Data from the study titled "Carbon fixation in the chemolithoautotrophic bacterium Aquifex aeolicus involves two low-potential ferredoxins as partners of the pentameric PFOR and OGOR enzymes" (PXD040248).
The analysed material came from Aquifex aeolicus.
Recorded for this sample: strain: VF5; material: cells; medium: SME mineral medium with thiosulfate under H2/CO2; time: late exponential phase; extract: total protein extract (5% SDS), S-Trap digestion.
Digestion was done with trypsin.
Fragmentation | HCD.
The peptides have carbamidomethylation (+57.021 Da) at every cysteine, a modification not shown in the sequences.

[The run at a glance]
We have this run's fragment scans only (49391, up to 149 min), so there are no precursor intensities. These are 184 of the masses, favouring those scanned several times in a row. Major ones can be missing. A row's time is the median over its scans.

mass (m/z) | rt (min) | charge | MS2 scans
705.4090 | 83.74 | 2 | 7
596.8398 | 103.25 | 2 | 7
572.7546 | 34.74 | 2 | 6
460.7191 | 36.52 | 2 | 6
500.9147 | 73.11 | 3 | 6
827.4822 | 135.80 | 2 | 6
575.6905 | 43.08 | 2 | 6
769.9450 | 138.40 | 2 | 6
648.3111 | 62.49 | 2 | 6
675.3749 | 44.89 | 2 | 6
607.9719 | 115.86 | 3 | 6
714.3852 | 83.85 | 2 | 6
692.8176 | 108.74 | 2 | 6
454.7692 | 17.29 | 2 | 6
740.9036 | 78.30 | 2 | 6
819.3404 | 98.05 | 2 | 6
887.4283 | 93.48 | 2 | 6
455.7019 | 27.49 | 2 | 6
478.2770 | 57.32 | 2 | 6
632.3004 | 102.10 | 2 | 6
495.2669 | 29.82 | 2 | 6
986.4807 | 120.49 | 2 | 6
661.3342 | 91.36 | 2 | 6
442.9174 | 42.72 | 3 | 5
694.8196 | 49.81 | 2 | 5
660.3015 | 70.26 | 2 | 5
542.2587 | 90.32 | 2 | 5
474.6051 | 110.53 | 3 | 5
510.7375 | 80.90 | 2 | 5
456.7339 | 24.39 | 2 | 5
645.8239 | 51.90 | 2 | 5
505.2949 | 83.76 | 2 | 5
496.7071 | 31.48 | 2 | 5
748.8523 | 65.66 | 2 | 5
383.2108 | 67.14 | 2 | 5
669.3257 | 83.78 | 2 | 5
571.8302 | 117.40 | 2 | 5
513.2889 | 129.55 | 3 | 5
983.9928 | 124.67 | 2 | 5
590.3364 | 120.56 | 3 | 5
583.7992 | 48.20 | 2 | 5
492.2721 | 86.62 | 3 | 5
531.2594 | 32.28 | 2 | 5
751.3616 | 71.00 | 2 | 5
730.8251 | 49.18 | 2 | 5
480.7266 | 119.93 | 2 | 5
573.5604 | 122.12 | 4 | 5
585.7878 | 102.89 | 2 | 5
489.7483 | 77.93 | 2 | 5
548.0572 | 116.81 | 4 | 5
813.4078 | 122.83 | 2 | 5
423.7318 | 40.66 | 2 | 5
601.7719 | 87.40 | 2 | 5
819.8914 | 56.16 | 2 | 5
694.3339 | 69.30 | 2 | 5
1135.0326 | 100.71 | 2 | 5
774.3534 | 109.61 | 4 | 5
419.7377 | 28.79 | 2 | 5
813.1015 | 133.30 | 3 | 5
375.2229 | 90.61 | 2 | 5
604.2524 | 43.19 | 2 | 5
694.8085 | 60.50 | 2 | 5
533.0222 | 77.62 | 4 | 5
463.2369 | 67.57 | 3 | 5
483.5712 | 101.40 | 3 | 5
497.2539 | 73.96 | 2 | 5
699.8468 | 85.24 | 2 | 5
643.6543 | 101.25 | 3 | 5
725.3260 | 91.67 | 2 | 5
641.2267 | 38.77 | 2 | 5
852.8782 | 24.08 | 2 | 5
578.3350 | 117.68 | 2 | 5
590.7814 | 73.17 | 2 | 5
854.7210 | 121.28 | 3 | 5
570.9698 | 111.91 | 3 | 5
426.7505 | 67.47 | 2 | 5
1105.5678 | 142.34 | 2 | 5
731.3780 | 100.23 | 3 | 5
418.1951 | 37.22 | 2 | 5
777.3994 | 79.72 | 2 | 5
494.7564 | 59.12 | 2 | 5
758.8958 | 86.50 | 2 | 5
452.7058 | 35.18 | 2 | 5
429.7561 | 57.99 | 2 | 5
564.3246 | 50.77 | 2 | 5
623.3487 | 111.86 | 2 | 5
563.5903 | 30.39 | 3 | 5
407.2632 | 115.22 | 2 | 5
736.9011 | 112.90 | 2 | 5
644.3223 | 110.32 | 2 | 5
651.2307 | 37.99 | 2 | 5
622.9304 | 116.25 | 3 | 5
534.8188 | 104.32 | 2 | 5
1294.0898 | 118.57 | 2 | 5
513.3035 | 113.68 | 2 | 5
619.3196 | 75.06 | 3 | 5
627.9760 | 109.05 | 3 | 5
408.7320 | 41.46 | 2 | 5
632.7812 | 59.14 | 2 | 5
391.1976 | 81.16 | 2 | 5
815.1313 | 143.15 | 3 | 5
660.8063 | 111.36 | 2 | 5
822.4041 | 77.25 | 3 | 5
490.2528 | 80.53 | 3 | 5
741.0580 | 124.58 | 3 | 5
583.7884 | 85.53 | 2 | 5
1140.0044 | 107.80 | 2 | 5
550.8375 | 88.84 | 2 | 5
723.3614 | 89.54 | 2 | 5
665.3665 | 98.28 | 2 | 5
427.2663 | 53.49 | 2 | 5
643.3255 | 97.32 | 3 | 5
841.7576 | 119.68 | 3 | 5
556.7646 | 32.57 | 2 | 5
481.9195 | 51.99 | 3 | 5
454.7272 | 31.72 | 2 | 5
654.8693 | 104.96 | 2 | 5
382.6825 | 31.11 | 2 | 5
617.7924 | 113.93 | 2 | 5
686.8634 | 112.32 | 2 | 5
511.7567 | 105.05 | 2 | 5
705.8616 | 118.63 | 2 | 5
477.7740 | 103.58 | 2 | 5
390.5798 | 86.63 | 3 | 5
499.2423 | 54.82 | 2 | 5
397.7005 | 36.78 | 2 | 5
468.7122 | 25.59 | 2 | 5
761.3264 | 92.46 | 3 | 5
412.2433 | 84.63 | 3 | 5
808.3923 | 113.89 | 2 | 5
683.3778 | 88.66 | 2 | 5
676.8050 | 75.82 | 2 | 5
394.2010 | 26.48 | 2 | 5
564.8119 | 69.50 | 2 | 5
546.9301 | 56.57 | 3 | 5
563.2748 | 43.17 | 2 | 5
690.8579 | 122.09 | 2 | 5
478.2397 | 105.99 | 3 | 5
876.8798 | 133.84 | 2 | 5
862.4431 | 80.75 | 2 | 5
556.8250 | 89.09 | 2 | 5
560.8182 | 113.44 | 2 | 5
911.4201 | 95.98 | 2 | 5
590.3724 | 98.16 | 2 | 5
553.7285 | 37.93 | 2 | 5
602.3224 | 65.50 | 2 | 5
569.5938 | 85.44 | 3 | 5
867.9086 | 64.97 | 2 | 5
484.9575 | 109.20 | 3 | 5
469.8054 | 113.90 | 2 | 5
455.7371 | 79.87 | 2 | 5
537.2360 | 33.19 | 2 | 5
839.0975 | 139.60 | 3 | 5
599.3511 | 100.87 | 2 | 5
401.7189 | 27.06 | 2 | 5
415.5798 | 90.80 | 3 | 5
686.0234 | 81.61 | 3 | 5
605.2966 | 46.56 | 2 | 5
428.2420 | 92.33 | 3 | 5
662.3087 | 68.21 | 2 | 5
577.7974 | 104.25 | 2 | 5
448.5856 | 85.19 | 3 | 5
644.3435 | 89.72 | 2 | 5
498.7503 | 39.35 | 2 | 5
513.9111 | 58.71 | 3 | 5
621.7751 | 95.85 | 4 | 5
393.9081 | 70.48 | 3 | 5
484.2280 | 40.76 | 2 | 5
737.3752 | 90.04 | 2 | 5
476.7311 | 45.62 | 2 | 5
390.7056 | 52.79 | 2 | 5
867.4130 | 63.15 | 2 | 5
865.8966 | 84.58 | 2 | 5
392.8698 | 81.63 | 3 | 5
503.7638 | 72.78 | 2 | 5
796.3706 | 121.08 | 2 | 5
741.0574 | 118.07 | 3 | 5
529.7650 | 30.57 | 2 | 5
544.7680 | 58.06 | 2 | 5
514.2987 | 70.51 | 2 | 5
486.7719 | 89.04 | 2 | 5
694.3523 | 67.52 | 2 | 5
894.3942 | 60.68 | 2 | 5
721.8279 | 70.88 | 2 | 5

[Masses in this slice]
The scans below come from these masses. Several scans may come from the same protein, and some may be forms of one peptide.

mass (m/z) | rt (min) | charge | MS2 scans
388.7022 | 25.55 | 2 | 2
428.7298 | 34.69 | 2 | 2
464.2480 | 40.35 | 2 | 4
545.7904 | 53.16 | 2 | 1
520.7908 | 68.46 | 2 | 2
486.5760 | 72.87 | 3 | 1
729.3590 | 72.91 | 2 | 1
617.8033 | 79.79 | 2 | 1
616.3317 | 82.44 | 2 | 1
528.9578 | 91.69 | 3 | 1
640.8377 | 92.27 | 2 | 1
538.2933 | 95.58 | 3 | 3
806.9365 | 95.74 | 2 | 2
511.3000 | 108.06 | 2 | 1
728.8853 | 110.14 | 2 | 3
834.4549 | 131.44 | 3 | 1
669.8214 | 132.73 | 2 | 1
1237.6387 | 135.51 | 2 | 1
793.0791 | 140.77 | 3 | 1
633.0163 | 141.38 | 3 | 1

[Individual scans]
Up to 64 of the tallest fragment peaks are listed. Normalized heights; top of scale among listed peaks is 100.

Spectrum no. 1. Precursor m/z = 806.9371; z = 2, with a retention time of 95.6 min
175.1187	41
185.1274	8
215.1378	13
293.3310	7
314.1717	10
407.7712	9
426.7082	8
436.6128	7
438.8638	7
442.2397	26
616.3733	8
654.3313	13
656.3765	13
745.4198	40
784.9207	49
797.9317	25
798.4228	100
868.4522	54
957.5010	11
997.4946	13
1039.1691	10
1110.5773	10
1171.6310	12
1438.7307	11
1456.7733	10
Plausible peptides: {"RVGELTPDELNTLR": 0.99}
Protein: Small ribosomal subunit protein uS13 (rpsM, O66486)
Peak assignments: 175.1187 y(1) | 215.1378 internal LT | 442.2397 b(4) | 616.3733 y(5) | 654.3313 b(12)-H2O 2+ | 656.3765 b(6) | 745.4198 y(6) | 797.9317 precursor-H2O 2+ | 798.4228 precursor-NH3 2+ | 868.4522 b(8) | 957.5010 y(8) | 997.4946 b(9) | 1110.5773 b(10) | 1171.6310 y(10) | 1456.7733 y(13)

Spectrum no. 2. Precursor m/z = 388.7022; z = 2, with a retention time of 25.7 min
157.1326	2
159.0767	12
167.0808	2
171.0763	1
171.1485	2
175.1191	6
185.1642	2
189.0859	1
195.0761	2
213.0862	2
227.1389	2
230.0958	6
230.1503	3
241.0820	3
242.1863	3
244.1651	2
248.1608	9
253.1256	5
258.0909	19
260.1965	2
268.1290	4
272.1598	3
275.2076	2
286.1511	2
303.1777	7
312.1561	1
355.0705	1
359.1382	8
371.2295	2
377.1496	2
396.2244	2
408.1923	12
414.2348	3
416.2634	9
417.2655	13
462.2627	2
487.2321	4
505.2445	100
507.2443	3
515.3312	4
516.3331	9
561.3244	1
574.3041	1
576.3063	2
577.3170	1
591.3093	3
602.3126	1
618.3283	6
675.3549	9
Plausible peptides: {"TGIPCTK": 0.99}
Protein: Small ribosomal subunit protein uS13 (rpsM, O66486)
Peak assignments: 159.0767 b(2) | 230.0958 internal PC-CO | 230.1503 y(2)-H2O | 244.1651 a(3) | 248.1608 y(2) | 253.1256 y(4) 2+ | 258.0909 internal PC | 272.1598 b(3) | 359.1382 internal PCT | 408.1923 y(3) | 487.2321 y(4)-H2O | 505.2445 y(4) | 618.3283 y(5) | 675.3549 y(6)

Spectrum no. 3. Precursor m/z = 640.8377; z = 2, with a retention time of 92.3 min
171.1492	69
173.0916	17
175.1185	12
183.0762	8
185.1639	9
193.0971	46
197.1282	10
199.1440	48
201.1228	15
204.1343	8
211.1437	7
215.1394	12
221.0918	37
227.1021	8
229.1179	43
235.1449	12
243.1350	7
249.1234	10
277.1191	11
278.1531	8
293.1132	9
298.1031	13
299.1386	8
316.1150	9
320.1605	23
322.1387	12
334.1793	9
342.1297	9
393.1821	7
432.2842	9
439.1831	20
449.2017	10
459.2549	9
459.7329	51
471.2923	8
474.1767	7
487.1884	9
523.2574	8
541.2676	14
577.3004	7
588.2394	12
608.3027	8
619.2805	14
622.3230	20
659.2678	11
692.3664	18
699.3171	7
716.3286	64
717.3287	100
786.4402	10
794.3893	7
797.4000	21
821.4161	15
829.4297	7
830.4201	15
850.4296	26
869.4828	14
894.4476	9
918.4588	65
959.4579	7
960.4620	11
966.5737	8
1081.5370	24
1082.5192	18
Plausible peptides: {"VVYPEMETAIK as its M+1 isotope": 0.95}
Protein: TrkA family potassium uptake protein (aq_1503, O67473)
Peak assignments: 171.1492 a(2) | 199.1440 b(2) | 432.2842 y(4) | 459.2549 b(4) | 459.7329 y(8) 2+ | 487.1884 internal PEME | 541.2676 y(9) 2+ | 659.2678 internal PEMETA | 692.3664 y(6) | 821.4161 y(7) | 918.4588 y(8) | 1081.5370 y(9)

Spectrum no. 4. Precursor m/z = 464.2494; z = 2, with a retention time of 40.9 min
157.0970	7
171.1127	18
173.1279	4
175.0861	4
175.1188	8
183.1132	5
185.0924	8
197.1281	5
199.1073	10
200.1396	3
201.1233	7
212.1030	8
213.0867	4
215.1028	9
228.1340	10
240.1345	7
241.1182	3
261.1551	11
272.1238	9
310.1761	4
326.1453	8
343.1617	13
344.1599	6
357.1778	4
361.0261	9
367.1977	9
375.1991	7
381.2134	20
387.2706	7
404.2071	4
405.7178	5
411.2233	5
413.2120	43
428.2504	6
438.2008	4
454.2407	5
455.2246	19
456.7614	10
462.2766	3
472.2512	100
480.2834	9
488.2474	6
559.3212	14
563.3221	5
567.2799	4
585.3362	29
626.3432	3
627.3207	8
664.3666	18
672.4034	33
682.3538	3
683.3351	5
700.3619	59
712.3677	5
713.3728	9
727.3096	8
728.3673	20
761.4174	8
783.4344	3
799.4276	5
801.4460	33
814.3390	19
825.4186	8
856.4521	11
Plausible peptides: {"AGVDLPNNK": 0.99}
Protein: Small ribosomal subunit protein uS13 (rpsM, O66486)
Peak assignments: 200.1396 a(3) | 228.1340 b(3) | 261.1551 y(2) | 272.1238 internal GVD | 326.1453 internal PNN | 343.1617 b(4) | 375.1991 y(3) | 454.2407 y(4)-H2O | 455.2246 y(4)-NH3 | 472.2512 y(4) | 585.3362 y(5) | 682.3538 y(6)-H2O | 683.3351 y(6)-NH3 | 700.3619 y(6) | 799.4276 y(7) | 856.4521 y(8)

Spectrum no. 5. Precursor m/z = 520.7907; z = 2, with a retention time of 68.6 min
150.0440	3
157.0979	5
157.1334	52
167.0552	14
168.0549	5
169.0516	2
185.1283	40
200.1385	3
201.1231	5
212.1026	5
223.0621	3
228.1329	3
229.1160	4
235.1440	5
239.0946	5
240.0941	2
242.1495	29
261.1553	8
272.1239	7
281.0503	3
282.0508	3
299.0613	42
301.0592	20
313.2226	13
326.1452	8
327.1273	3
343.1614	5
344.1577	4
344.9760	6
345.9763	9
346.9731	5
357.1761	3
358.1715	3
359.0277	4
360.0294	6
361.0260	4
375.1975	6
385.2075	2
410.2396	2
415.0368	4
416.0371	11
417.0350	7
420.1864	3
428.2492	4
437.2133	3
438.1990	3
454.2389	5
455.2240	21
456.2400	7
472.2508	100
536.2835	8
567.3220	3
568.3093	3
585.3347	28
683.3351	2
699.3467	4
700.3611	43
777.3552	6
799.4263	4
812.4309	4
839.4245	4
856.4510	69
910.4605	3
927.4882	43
Against scan 4, this peptide measures about 113.08 Da heavier. Recurring here: scan 4's y(2), y(3), y(4), y(5), y(6), y(7) and y(8). Moved by the same mass: scan 4's b(4) to 456.2400 (b(5) here).
Plausible peptides: {"IAGVDLPNNK": 0.99}
Protein: Small ribosomal subunit protein uS13 (rpsM, O66486)
Peak assignments: 157.0979 internal GV | 157.1334 a(2) | 185.1283 b(2) | 201.1231 internal DL-CO | 212.1026 internal PN | 228.1329 internal AGV | 229.1160 internal DL | 242.1495 b(3) | 261.1553 y(2) | 272.1239 internal GVD | 326.1452 internal PNN | 343.1614 internal AGVD | 358.1715 y(3)-NH3 | 375.1975 y(3) | 385.2075 internal GVDL | 428.2492 a(5) | 454.2389 y(4)-H2O | 455.2240 y(4)-NH3 | 456.2400 b(5) | 472.2508 y(4) | 568.3093 y(5)-NH3 | 585.3347 y(5) | 683.3351 y(6)-NH3 | 700.3611 y(6) | 799.4263 y(7) | 839.4245 y(8)-NH3 | 856.4510 y(8) | 910.4605 y(9)-NH3 | 927.4882 y(9)

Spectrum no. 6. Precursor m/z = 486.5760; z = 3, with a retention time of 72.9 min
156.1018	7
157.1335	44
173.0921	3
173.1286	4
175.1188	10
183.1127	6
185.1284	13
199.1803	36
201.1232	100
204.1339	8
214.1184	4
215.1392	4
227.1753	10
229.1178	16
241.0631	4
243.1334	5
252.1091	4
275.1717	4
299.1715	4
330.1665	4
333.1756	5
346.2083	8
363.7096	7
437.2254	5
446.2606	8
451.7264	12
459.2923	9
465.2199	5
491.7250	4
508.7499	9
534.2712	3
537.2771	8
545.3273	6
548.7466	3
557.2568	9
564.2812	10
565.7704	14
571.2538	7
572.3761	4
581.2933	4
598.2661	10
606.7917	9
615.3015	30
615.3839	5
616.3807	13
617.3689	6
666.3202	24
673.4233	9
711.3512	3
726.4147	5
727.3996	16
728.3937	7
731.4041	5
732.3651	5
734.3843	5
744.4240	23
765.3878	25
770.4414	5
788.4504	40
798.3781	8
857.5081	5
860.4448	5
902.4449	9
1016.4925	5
Plausible peptides: {"DIVNNHVENFTR": 0.99}
Protein: Uncharacterized MscS family protein aq_812 (aq_812, O66994)
Peak assignments: 175.1188 y(1) | 201.1232 a(2) | 229.1178 b(2) | 451.7264 y(7) 2+ | 465.2199 internal VNNH | 508.7499 y(8) 2+ | 537.2771 y(4) | 557.2568 y(9)-NH3 2+ | 565.7704 y(9) 2+ | 606.7917 y(10)-NH3 2+ | 615.3015 y(10) 2+ | 666.3202 y(5) | 765.3878 y(6) | 902.4449 y(7) | 1016.4925 y(8)
Looks chimeric with: IIQAVLEGK, charge 2, m/z 485.80; its peaks: 204.1339 y(2) | 227.1753 b(2) | 333.1756 y(3) | 446.2606 y(4) | 545.3273 y(5) | 744.4240 y(7) | 857.5081 y(8)

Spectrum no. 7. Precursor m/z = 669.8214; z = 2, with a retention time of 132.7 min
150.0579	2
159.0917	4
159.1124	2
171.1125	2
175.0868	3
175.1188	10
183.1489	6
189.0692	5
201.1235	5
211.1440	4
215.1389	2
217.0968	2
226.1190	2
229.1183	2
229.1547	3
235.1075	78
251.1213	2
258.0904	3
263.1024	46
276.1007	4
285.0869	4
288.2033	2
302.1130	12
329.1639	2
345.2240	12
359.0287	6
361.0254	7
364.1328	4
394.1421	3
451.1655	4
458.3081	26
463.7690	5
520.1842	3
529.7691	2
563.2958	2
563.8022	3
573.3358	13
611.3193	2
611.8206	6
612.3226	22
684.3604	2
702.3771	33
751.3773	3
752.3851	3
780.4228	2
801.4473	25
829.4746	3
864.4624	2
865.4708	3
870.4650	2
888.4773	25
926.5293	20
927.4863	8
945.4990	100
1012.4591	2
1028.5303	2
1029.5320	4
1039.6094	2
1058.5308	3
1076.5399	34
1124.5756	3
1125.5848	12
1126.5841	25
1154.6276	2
Plausible peptides: {"DFMGSVEDIGLR": 0.99}
Protein: Uncharacterized MscS family protein aq_812 (aq_812, O66994)
Peak assignments: 171.1125 internal IG | 175.1188 y(1) | 189.0692 internal MG | 201.1235 internal VE-CO | 229.1183 internal VE | 235.1075 a(2) | 258.0904 internal MGS-H2O | 263.1024 b(2) | 276.1007 internal MGS | 288.2033 y(2) | 345.2240 y(3) | 394.1421 b(3) | 451.1655 b(4) | 458.3081 y(4) | 520.1842 b(5)-H2O | 529.7691 y(10)-H2O 2+ | 573.3358 y(5) | 684.3604 y(6)-H2O | 702.3771 y(6) | 801.4473 y(7) | 870.4650 y(8)-H2O | 888.4773 y(8) | 927.4863 y(9)-H2O | 945.4990 y(9) | 1058.5308 y(10)-H2O | 1076.5399 y(10)

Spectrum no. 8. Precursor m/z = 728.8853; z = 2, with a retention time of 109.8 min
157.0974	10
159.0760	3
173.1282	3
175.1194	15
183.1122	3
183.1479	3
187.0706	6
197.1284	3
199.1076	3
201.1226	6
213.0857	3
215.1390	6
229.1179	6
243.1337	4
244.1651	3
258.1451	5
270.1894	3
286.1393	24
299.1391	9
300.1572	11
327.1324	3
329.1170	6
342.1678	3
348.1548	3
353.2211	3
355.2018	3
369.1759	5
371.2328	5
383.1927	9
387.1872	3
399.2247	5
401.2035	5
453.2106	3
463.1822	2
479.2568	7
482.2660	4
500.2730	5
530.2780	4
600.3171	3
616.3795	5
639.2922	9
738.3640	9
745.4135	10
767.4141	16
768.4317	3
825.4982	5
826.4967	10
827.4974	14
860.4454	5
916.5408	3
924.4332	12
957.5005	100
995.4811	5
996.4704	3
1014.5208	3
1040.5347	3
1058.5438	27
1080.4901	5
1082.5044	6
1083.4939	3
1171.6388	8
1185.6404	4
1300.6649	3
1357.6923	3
Compared with scan 1, this peptide measures about 156.10 Da lighter. Shared peaks include that scan's y(1), y(5), y(6), y(8) and y(10). Moved by the same mass: scan 1's b(4) to 286.1393 (b(3) here), b(6) to 500.2730 (b(5) here), y(13) to 1300.6649 (y(11) here).
Plausible peptides: {"VGELTPDELNTLR": 0.99}
Protein: Small ribosomal subunit protein uS13 (rpsM, O66486)
Peak assignments: 157.0974 b(2) | 159.0760 internal GE-CO | 175.1194 y(1) | 187.0706 internal GE | 197.1284 internal LT-H2O | 199.1076 internal TP | 213.0857 internal PD | 215.1390 internal LT | 243.1337 internal EL | 258.1451 a(3) | 286.1393 b(3) | 300.1572 internal GEL | 371.2328 y(3)-H2O | 399.2247 b(4) | 401.2035 internal GELT | 479.2568 y(8) 2+ | 482.2660 b(5)-H2O | 500.2730 b(5) | 616.3795 y(5) | 745.4135 y(6) | 860.4454 y(7) | 957.5005 y(8) | 1040.5347 y(9)-H2O | 1058.5438 y(9) | 1171.6388 y(10) | 1300.6649 y(11) | 1357.6923 y(12)

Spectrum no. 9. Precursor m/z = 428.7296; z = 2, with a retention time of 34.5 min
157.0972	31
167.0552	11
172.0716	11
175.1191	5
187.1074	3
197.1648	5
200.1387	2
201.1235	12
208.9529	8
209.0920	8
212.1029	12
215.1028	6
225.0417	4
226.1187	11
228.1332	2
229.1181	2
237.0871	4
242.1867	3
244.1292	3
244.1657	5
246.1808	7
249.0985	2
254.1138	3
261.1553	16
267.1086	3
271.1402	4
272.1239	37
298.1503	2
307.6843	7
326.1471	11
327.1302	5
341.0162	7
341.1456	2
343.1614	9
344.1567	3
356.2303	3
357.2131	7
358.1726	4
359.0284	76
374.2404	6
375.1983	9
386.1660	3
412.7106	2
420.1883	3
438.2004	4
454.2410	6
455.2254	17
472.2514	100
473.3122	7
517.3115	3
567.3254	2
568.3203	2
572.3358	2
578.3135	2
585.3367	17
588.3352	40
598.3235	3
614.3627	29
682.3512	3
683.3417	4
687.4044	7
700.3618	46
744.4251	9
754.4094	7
Against scan 4, this peptide measures about 71.04 Da lighter. Recurring here: scan 4's y(2), y(3), y(4), y(5) and y(6). Shifted by that mass: scan 4's b(3) to 157.0972 (b(2) here), b(4) to 272.1239 (b(3) here).
Plausible peptides: {"GVDLPNNK": 0.99}
Protein: Small ribosomal subunit protein uS13 (rpsM, O66486)
Peak assignments: 157.0972 b(2) | 187.1074 internal VD-CO | 201.1235 internal DL-CO | 212.1029 internal PN | 215.1028 internal VD | 229.1181 internal DL | 244.1292 a(3) | 254.1138 b(3)-H2O | 261.1553 y(2) | 272.1239 b(3) | 326.1471 internal PNN | 358.1726 y(3)-NH3 | 375.1983 y(3) | 454.2410 y(4)-H2O | 455.2254 y(4)-NH3 | 472.2514 y(4) | 585.3367 y(5) | 682.3512 y(6)-H2O | 683.3417 y(6)-NH3 | 700.3618 y(6)

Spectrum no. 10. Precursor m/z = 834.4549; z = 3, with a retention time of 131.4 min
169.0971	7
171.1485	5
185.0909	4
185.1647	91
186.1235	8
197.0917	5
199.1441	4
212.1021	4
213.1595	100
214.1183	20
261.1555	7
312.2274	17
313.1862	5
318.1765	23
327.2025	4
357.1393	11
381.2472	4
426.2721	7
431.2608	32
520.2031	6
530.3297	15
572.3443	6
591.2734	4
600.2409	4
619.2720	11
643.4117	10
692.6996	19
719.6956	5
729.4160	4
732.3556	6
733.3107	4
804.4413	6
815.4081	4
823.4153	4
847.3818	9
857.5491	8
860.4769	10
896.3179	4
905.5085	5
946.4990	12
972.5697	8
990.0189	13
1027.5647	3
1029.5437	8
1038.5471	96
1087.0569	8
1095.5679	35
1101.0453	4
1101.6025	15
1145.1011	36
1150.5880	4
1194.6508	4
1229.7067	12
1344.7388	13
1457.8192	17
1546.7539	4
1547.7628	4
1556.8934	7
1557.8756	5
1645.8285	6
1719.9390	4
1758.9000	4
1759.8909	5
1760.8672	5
Plausible peptides: {"IVVNPSGDYVLDKEDTLLVLGNK": 0.99}
Protein: TrkA family potassium uptake protein (aq_1503, O67473)
Peak assignments: 171.1485 internal VV-CO | 185.0909 internal PS | 185.1647 a(2) | 186.1235 internal VN-CO | 199.1441 internal VV | 212.1021 internal NP | 213.1595 b(2) | 214.1183 internal VN | 261.1555 y(2) | 312.2274 b(3) | 313.1862 internal VVN | 318.1765 y(3) | 357.1393 internal PSGD | 426.2721 b(4) | 431.2608 y(4) | 520.2031 internal PSGDY | 530.3297 y(5) | 619.2720 internal PSGDYV | 643.4117 y(6) | 729.4160 y(13) 2+ | 857.5491 y(8) | 860.4769 y(15) 2+ | 946.4990 y(17) 2+ | 972.5697 y(9) | 990.0189 y(18) 2+ | 1029.5437 y(19)-H2O 2+ | 1038.5471 y(19) 2+ | 1087.0569 y(20)-NH3 2+ | 1095.5679 y(20) 2+ | 1101.6025 y(10) | 1145.1011 y(21) 2+ | 1229.7067 y(11) | 1344.7388 y(12) | 1457.8192 y(13) | 1556.8934 y(14) | 1719.9390 y(15)

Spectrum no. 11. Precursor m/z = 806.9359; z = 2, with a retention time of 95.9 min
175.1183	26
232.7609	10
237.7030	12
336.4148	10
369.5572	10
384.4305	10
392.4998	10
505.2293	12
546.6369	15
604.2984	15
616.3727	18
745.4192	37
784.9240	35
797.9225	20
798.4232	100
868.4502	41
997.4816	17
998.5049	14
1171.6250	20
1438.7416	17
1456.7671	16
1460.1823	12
Same precursor as scan 1 and at about the same time. Shared peaks include scan 1's b(8), b(9), y(1), y(5), y(6), y(10) and y(13).
Plausible peptides: {"RVGELTPDELNTLR": 0.90}
Protein: Small ribosomal subunit protein uS13 (rpsM, O66486)
Peak assignments: 175.1183 y(1) | 604.2984 b(11)-NH3 2+ | 616.3727 y(5) | 745.4192 y(6) | 797.9225 precursor-H2O 2+ | 798.4232 precursor-NH3 2+ | 868.4502 b(8) | 997.4816 b(9) | 1171.6250 y(10) | 1438.7416 b(13) | 1456.7671 y(13)

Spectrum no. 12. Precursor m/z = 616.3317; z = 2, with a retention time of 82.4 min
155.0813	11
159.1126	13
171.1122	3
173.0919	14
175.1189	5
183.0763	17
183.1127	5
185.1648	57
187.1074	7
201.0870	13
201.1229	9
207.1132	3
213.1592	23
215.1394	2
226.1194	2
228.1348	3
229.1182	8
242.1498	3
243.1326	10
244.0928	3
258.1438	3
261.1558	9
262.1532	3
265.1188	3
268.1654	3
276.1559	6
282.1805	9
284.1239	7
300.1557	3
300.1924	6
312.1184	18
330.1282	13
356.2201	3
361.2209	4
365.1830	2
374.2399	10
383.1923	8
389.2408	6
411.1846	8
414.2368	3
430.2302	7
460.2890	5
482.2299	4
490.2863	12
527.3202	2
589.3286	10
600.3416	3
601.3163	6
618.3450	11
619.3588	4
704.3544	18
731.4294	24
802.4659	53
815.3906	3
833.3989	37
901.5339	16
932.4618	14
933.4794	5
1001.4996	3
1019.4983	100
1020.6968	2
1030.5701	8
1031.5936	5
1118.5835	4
Plausible peptides: {"LVSVEDEVVSR": 0.99}
Protein: Fructose-1,6-bisphosphate aldolase class II (fba, O67396)
Peak assignments: 159.1126 internal VS-CO | 175.1189 y(1) | 185.1648 a(2) | 187.1074 internal VS | 201.1229 internal VE-CO | 213.1592 b(2) | 229.1182 internal VE | 262.1532 y(2) | 282.1805 b(3)-H2O | 300.1924 b(3) | 361.2209 y(3) | 460.2890 y(4) | 589.3286 y(5) | 704.3544 y(6) | 815.3906 y(7)-H2O | 833.3989 y(7) | 932.4618 y(8) | 1001.4996 y(9)-H2O | 1019.4983 y(9) | 1118.5835 y(10)

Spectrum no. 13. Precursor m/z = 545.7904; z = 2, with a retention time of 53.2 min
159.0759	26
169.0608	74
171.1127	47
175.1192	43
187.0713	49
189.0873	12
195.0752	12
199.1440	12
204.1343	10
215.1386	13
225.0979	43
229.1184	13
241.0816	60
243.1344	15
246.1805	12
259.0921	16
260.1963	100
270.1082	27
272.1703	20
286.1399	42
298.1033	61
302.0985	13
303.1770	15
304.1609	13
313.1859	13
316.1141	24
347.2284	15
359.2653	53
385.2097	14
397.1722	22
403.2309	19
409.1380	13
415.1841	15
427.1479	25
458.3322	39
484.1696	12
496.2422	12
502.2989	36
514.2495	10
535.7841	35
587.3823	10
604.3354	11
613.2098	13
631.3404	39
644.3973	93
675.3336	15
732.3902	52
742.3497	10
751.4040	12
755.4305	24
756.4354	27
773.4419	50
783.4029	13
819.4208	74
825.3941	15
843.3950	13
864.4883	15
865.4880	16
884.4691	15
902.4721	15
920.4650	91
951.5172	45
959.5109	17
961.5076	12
Plausible peptides: {"GITSTEVVER": 0.99}
Protein: tRNA pseudouridine synthase B (truB, O66922)
Peak assignments: 171.1127 b(2) | 175.1192 y(1) | 304.1609 y(2) | 403.2309 y(3) | 502.2989 y(4) | 631.3404 y(5) | 732.3902 y(6) | 819.4208 y(7) | 920.4650 y(8)
Looks chimeric with: EGEEGEVVLK, charge 2, m/z 544.78; its peaks: 187.0713 b(2) | 260.1963 y(2) | 316.1141 b(3) | 359.2653 y(3) | 458.3322 y(4) | 644.3973 y(6) | 773.4419 y(7) | 959.5109 y(9)

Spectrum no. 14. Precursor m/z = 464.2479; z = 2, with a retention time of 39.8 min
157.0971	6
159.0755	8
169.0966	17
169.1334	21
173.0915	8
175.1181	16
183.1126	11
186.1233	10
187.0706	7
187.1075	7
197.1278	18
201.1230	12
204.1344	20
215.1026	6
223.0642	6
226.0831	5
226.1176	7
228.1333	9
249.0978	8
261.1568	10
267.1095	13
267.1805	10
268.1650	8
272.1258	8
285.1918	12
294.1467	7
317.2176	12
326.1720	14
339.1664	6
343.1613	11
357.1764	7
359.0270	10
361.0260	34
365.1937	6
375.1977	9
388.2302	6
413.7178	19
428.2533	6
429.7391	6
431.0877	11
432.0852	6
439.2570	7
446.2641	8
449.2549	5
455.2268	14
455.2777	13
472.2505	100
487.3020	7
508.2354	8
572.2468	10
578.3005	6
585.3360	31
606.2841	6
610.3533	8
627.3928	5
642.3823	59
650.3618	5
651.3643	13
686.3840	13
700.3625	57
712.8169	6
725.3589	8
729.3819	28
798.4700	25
The same precursor as scan 4. The peaks in common include scan 4's b(3), b(4), y(2), y(3), y(4), y(5) and y(6).
Plausible peptides: {"AGVDLPNNK": 0.99}
Protein: Small ribosomal subunit protein uS13 (rpsM, O66486)
Peak assignments: 228.1333 b(3) | 261.1568 y(2) | 272.1258 internal GVD | 326.1720 internal DLP | 343.1613 b(4) | 375.1977 y(3) | 455.2268 y(4)-NH3 | 472.2505 y(4) | 585.3360 y(5) | 700.3625 y(6)

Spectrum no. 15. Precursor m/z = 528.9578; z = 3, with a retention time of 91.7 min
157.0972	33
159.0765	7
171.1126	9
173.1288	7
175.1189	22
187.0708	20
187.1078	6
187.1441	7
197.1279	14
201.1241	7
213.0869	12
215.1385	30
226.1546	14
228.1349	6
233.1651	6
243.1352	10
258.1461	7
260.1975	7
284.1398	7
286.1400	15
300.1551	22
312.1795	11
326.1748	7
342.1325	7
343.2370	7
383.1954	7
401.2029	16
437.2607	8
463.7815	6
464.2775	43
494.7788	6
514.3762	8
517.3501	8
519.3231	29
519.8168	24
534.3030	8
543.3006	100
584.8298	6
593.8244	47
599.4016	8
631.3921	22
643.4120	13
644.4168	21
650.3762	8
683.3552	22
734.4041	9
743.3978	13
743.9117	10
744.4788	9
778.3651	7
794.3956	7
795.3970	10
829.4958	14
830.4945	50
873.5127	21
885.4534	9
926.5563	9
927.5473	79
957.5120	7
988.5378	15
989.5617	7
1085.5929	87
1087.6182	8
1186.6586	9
Compared with scan 8, this peptide measures about 128.10 Da heavier. Shared peaks include scan 8's b(2) and b(3). Moved by the same mass, divided by the ion's charge: scan 8's y(5) to 744.4788 (y(6) here), y(6) to 873.5127 (y(7) here), y(7) to 988.5378 (y(8) here), y(8) to 1085.5929 (y(9) here), y(8) 2+ to 543.3006 (y(9) 2+ here).
Plausible peptides: {"VGELTPDELNTLRK": 0.99}
Protein: Small ribosomal subunit protein uS13 (rpsM, O66486)
Peak assignments: 157.0972 b(2) | 258.1461 a(3) | 286.1400 b(3) | 300.1551 internal GEL | 342.1325 internal PDE | 401.2029 internal GELT | 437.2607 y(7) 2+ | 494.7788 y(8) 2+ | 517.3501 y(4) | 534.3030 y(9)-H2O 2+ | 543.3006 y(9) 2+ | 584.8298 y(10)-H2O 2+ | 593.8244 y(10) 2+ | 631.3921 y(5) | 650.3762 y(11) 2+ | 734.4041 y(13)-H2O 2+ | 743.3978 y(13) 2+ | 744.4788 y(6) | 873.5127 y(7) | 988.5378 y(8) | 1085.5929 y(9) | 1186.6586 y(10)

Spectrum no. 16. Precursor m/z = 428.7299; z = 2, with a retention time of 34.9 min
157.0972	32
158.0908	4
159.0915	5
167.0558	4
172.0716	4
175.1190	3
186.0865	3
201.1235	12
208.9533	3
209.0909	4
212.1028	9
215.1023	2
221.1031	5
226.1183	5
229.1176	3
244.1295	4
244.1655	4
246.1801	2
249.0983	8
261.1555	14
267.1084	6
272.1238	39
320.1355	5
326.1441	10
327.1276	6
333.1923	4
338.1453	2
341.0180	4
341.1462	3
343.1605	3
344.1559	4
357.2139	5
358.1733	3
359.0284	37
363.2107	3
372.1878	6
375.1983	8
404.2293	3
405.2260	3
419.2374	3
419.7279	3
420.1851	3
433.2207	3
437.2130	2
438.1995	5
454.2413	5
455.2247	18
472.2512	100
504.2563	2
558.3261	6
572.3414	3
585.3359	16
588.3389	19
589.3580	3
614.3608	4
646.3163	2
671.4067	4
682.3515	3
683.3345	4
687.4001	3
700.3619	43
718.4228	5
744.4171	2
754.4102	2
Same precursor as scan 9 and at about the same time. Recurring here: scan 9's b(2), b(3), y(2), y(3), y(4), y(5) and y(6).
Plausible peptides: {"GVDLPNNK": 0.99}
Protein: Small ribosomal subunit protein uS13 (rpsM, O66486)
Peak assignments: 157.0972 b(2) | 201.1235 internal DL-CO | 212.1028 internal PN | 215.1023 internal VD | 229.1176 internal DL | 244.1295 a(3) | 261.1555 y(2) | 272.1238 b(3) | 326.1441 internal PNN | 358.1733 y(3)-NH3 | 375.1983 y(3) | 419.7279 precursor-H2O 2+ | 454.2413 y(4)-H2O | 455.2247 y(4)-NH3 | 472.2512 y(4) | 585.3359 y(5) | 682.3515 y(6)-H2O | 683.3345 y(6)-NH3 | 700.3619 y(6)

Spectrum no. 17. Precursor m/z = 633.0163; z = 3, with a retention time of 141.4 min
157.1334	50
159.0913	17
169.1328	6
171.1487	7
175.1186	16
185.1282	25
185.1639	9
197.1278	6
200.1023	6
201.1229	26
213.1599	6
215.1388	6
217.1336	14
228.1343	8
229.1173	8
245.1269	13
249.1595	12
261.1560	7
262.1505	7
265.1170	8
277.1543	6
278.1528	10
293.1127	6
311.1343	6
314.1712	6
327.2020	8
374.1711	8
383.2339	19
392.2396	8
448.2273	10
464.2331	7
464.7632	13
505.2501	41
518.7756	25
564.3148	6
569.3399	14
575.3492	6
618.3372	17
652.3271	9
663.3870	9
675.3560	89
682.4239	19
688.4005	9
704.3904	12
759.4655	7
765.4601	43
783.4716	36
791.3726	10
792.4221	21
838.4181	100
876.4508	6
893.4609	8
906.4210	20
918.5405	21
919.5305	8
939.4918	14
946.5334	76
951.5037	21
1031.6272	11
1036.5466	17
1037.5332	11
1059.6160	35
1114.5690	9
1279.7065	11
Plausible peptides: {"RLEVALTYIYGIGWSR": 0.99}
Protein: Small ribosomal subunit protein uS13 (rpsM, O66486)
Peak assignments: 157.1334 internal AL-CO | 159.0913 W immonium | 175.1186 y(1) | 185.1282 internal AL | 197.1278 internal LT-H2O | 201.1229 internal EV-CO | 215.1388 internal LT | 228.1343 internal GIG | 229.1173 internal EV | 245.1269 y(2)-NH3 | 249.1595 internal YI-CO | 262.1505 y(2) | 265.1170 internal TY | 277.1543 internal YI | 383.2339 b(7)-H2O 2+ | 392.2396 b(7) 2+ | 448.2273 y(3) | 464.7632 b(8)-H2O 2+ | 505.2501 y(4) | 569.3399 b(5) | 618.3372 y(5) | 675.3560 y(6) | 682.4239 b(6) | 765.4601 b(7)-H2O | 783.4716 b(7) | 838.4181 y(7) | 918.5405 a(8) | 946.5334 b(8) | 951.5037 y(8) | 1031.6272 a(9) | 1059.6160 b(9) | 1114.5690 y(9) | 1279.7065 b(11)

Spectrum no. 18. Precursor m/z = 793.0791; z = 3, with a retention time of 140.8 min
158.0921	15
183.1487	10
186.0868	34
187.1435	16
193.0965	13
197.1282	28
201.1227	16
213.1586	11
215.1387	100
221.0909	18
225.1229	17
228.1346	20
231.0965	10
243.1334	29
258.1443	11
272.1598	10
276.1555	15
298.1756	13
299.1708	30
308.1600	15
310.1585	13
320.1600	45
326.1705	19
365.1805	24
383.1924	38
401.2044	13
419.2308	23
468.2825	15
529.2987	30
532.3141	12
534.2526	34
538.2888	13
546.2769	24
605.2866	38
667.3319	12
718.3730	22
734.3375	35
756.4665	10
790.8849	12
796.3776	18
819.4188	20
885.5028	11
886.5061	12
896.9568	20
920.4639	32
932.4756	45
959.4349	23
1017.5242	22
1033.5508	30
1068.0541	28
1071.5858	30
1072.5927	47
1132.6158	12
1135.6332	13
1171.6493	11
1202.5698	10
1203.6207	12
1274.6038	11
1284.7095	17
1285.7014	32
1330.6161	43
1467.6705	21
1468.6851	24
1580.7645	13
Plausible peptides: {"ELTGIALVLHGASGVYEEYVEK": 0.99}
Protein: Fructose-1,6-bisphosphate aldolase class II (fba, O67396)
Peak assignments: 213.1586 internal LV | 215.1387 a(2) | 225.1229 b(2)-H2O | 243.1334 b(2) | 258.1443 y(2)-H2O | 272.1598 internal LTG | 276.1555 y(2) | 326.1705 b(3)-H2O | 383.1924 b(4)-H2O | 401.2044 b(4) | 538.2888 y(4) | 667.3319 y(5) | 734.3375 y(13) 2+ | 790.8849 y(14) 2+ | 796.3776 y(6) | 896.9568 y(16) 2+ | 920.4639 b(18) 2+ | 932.4756 y(17) 2+ | 959.4349 y(7) | 1017.5242 y(19) 2+ | 1068.0541 y(20) 2+ | 1202.5698 y(10) | 1330.6161 y(12) | 1467.6705 y(13) | 1468.6851 y(13) M+1 | 1580.7645 y(14)
Looks chimeric with: GYVVITEIGQDAVLTTLAGQDSK, charge 3, m/z 793.42; its peaks: 221.0909 b(2) | 320.1600 b(3) | 419.2308 b(4) | 532.3141 b(5) | 534.2526 y(5) | 605.2866 y(6) | 718.3730 y(7) | 819.4188 y(8) | 1033.5508 y(10) | 1132.6158 y(11)

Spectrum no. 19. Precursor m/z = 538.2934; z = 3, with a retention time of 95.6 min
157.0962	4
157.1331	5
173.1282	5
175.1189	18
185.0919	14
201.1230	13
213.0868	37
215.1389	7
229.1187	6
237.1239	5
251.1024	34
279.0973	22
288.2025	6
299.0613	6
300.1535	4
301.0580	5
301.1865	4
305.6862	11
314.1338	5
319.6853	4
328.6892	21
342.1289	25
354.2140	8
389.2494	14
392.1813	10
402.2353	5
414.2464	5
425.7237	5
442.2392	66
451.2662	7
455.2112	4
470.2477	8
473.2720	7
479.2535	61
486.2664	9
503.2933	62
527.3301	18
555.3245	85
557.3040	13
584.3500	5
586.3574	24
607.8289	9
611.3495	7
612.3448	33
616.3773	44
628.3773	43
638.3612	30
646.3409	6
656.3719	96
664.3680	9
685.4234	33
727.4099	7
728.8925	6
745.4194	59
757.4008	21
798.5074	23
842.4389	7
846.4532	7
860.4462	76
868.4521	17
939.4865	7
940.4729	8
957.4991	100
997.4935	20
Same neutral mass as scan 11, at another charge and at about the same time. The peaks in common include scan 11's b(8), b(9), y(1), y(5) and y(6).
Plausible peptides: {"RVGELTPDELNTLR": 0.99}
Protein: Small ribosomal subunit protein uS13 (rpsM, O66486)
Peak assignments: 157.0962 internal VG | 175.1189 y(1) | 185.0919 internal PD-CO | 213.0868 internal PD | 215.1389 internal LT | 288.2025 y(2) | 300.1535 internal GEL | 314.1338 internal TPD | 319.6853 b(6)-H2O 2+ | 328.6892 b(6) 2+ | 342.1289 internal PDE | 389.2494 y(3) | 414.2464 a(4) | 425.7237 b(8)-H2O 2+ | 442.2392 b(4) | 455.2112 internal PDEL | 470.2477 y(8)-H2O 2+ | 479.2535 y(8) 2+ | 486.2664 y(4)-NH3 | 503.2933 y(4) | 527.3301 a(5) | 555.3245 b(5) | 616.3773 y(5) | 628.3773 a(6) | 638.3612 b(6)-H2O | 656.3719 b(6) | 727.4099 y(6)-H2O | 745.4194 y(6) | 842.4389 y(7)-H2O | 860.4462 y(7) | 868.4521 b(8) | 939.4865 y(8)-H2O | 940.4729 y(8)-NH3 | 957.4991 y(8) | 997.4935 b(9)

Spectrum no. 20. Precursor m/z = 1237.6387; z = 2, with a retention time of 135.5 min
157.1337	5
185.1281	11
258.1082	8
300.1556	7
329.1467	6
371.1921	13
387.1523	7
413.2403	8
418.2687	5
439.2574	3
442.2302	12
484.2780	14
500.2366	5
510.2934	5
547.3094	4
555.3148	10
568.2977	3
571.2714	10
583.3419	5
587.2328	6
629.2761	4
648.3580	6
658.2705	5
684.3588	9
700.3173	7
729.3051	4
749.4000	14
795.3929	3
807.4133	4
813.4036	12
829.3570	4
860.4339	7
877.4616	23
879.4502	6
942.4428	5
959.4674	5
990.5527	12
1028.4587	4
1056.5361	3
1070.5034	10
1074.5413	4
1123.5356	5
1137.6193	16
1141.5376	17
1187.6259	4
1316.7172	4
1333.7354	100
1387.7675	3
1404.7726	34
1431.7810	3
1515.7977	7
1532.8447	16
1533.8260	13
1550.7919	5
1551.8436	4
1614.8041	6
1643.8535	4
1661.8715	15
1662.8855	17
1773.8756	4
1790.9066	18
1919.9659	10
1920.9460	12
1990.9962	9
Plausible peptides: {"AILDAAEEEQAPVFIQTTESAIK": 0.98}
Protein: Fructose-1,6-bisphosphate aldolase class II (fba, O67396)
Peak assignments: 157.1337 a(2) | 185.1281 b(2) | 258.1082 internal EQ | 300.1556 internal LDA | 329.1467 internal EQA | 371.1921 internal LDAA | 387.1523 internal EEQ | 413.2403 b(4) | 418.2687 y(4) | 484.2780 b(5) | 547.3094 y(5) | 555.3148 b(6) | 648.3580 y(6) | 684.3588 b(7) | 749.4000 y(7) | 795.3929 b(8)-H2O | 813.4036 b(8) | 860.4339 y(8)-NH3 | 877.4616 y(8) | 942.4428 b(9) | 990.5527 y(9) | 1070.5034 b(10) | 1123.5356 b(11)-H2O | 1137.6193 y(10) | 1141.5376 b(11) | 1316.7172 y(12)-NH3 | 1333.7354 y(12) | 1387.7675 y(13)-NH3 | 1404.7726 y(13) | 1515.7977 y(14)-NH3 | 1532.8447 y(14) | 1643.8535 y(15)-H2O | 1661.8715 y(15) | 1662.8855 y(15) M+1 | 1773.8756 y(16)-NH3 | 1790.9066 y(16) | 1919.9659 y(17) | 1990.9962 y(18)

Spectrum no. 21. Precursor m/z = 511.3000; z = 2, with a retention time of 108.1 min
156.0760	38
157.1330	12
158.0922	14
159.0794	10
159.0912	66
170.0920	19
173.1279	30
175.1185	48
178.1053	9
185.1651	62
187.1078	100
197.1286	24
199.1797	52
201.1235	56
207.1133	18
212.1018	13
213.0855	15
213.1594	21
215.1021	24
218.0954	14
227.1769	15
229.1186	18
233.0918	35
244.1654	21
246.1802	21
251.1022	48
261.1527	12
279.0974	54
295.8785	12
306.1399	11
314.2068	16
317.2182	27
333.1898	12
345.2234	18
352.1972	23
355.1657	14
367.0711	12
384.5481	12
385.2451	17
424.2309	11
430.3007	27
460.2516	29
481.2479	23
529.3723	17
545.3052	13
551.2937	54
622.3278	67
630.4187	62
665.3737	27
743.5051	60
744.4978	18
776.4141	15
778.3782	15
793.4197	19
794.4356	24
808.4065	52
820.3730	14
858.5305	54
Plausible peptides: {"YDITVLAVK": 0.99}
Protein: TrkA family potassium uptake protein (aq_1503, O67473)
Peak assignments: 246.1802 y(2) | 251.1022 a(2) | 279.0974 b(2) | 314.2068 internal ITV | 317.2182 y(3) | 385.2451 internal TVLA | 430.3007 y(4) | 529.3723 y(5) | 630.4187 y(6) | 743.5051 y(7) | 776.4141 b(7) | 858.5305 y(8)

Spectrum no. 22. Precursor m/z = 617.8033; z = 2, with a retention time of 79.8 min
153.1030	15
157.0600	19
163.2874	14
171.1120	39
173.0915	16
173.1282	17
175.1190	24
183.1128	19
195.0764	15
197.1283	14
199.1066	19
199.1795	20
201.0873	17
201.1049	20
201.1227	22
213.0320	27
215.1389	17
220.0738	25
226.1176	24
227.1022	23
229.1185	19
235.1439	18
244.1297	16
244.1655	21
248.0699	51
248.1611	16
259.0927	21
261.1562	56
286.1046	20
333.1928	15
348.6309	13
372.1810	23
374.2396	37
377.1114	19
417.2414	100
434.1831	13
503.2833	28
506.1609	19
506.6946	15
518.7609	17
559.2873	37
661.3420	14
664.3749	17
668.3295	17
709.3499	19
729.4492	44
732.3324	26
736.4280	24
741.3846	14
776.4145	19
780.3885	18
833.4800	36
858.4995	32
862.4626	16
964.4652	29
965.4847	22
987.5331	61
Plausible peptides: no reliable match

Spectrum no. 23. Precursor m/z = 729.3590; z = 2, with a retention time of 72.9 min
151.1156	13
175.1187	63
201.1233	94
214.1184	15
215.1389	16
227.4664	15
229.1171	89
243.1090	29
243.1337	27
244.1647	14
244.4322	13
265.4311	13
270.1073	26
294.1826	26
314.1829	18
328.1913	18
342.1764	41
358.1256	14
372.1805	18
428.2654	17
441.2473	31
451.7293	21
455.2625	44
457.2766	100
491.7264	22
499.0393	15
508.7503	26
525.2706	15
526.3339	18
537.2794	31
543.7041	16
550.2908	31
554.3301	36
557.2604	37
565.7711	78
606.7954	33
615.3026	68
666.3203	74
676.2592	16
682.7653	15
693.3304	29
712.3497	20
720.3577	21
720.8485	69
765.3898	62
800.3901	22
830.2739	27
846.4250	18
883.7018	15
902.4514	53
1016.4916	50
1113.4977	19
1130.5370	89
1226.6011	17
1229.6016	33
The same neutral mass as scan 6, in a different charge state and at about the same time. Recurring here: scan 6's y(5), y(6), y(7), y(7) 2+, y(8), y(8) 2+, y(9) 2+ and y(10) 2+.
Plausible peptides: {"DIVNNHVENFTR": 0.99}
Protein: Uncharacterized MscS family protein aq_812 (aq_812, O66994)
Peak assignments: 175.1187 y(1) | 201.1233 a(2) | 214.1184 internal VN | 229.1171 b(2) | 328.1913 b(3) | 441.2473 internal IVNN | 451.7293 y(7) 2+ | 508.7503 y(8) 2+ | 537.2794 y(4) | 557.2604 y(9)-NH3 2+ | 565.7711 y(9) 2+ | 606.7954 y(10)-NH3 2+ | 615.3026 y(10) 2+ | 666.3203 y(5) | 693.3304 b(6) | 720.3577 precursor-H2O 2+ | 720.8485 precursor-NH3 2+ | 765.3898 y(6) | 902.4514 y(7) | 1016.4916 y(8) | 1113.4977 y(9)-NH3 | 1130.5370 y(9) | 1229.6016 y(10)

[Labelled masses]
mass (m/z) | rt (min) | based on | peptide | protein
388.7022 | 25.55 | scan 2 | TGIPCTK | rpsM
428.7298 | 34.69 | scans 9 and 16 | GVDLPNNK | rpsM
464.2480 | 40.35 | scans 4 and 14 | AGVDLPNNK | rpsM
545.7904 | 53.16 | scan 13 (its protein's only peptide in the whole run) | GITSTEVVER | truB (rests on one peptide)
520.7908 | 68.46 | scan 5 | IAGVDLPNNK | rpsM
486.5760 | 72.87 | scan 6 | DIVNNHVENFTR | aq_812
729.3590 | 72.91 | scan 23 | DIVNNHVENFTR | aq_812
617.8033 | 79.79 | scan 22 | no label | -
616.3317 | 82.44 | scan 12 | LVSVEDEVVSR | fba
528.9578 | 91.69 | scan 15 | VGELTPDELNTLRK | rpsM
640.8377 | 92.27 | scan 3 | VVYPEMETAIK as its M+1 isotope | TrkA family potassium uptake protein (O67473)
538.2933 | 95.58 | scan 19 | RVGELTPDELNTLR | rpsM
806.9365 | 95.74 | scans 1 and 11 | RVGELTPDELNTLR | rpsM
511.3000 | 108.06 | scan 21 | YDITVLAVK | TrkA family potassium uptake protein (O67473)
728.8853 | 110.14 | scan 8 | VGELTPDELNTLR | rpsM
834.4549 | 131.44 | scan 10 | IVVNPSGDYVLDKEDTLLVLGNK | TrkA family potassium uptake protein (O67473)
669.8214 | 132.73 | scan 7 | DFMGSVEDIGLR | aq_812
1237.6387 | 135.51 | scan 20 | AILDAAEEEQAPVFIQTTESAIK | fba
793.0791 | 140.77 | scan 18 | ELTGIALVLHGASGVYEEYVEK | fba
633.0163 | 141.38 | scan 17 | RLEVALTYIYGIGWSR | rpsM

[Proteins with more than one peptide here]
- Scans 1, 2, 4, 5, 8, 9, 11, 14, 15, 16, 17 and 19: 8 peptides of Small ribosomal subunit protein uS13 (rpsM, O66486). These scans cover residues 4-29 and 37-58 of its 126 residues.
- Scans 3, 10 and 21: 3 peptides of TrkA family potassium uptake protein (aq_1503, O67473). These scans cover residues 117-127, 172-180 and 186-208 of its 218 residues.
- Scans 6, 7 and 23: 2 peptides of Uncharacterized MscS family protein aq_812 (aq_812, O66994). These scans cover residues 219-230 and 248-259 of its 368 residues.
- Scans 12, 18 and 20: 3 peptides of Fructose-1,6-bisphosphate aldolase class II (fba, O67396). These scans cover residues 33-55, 138-148 and 199-220 of its 310 residues.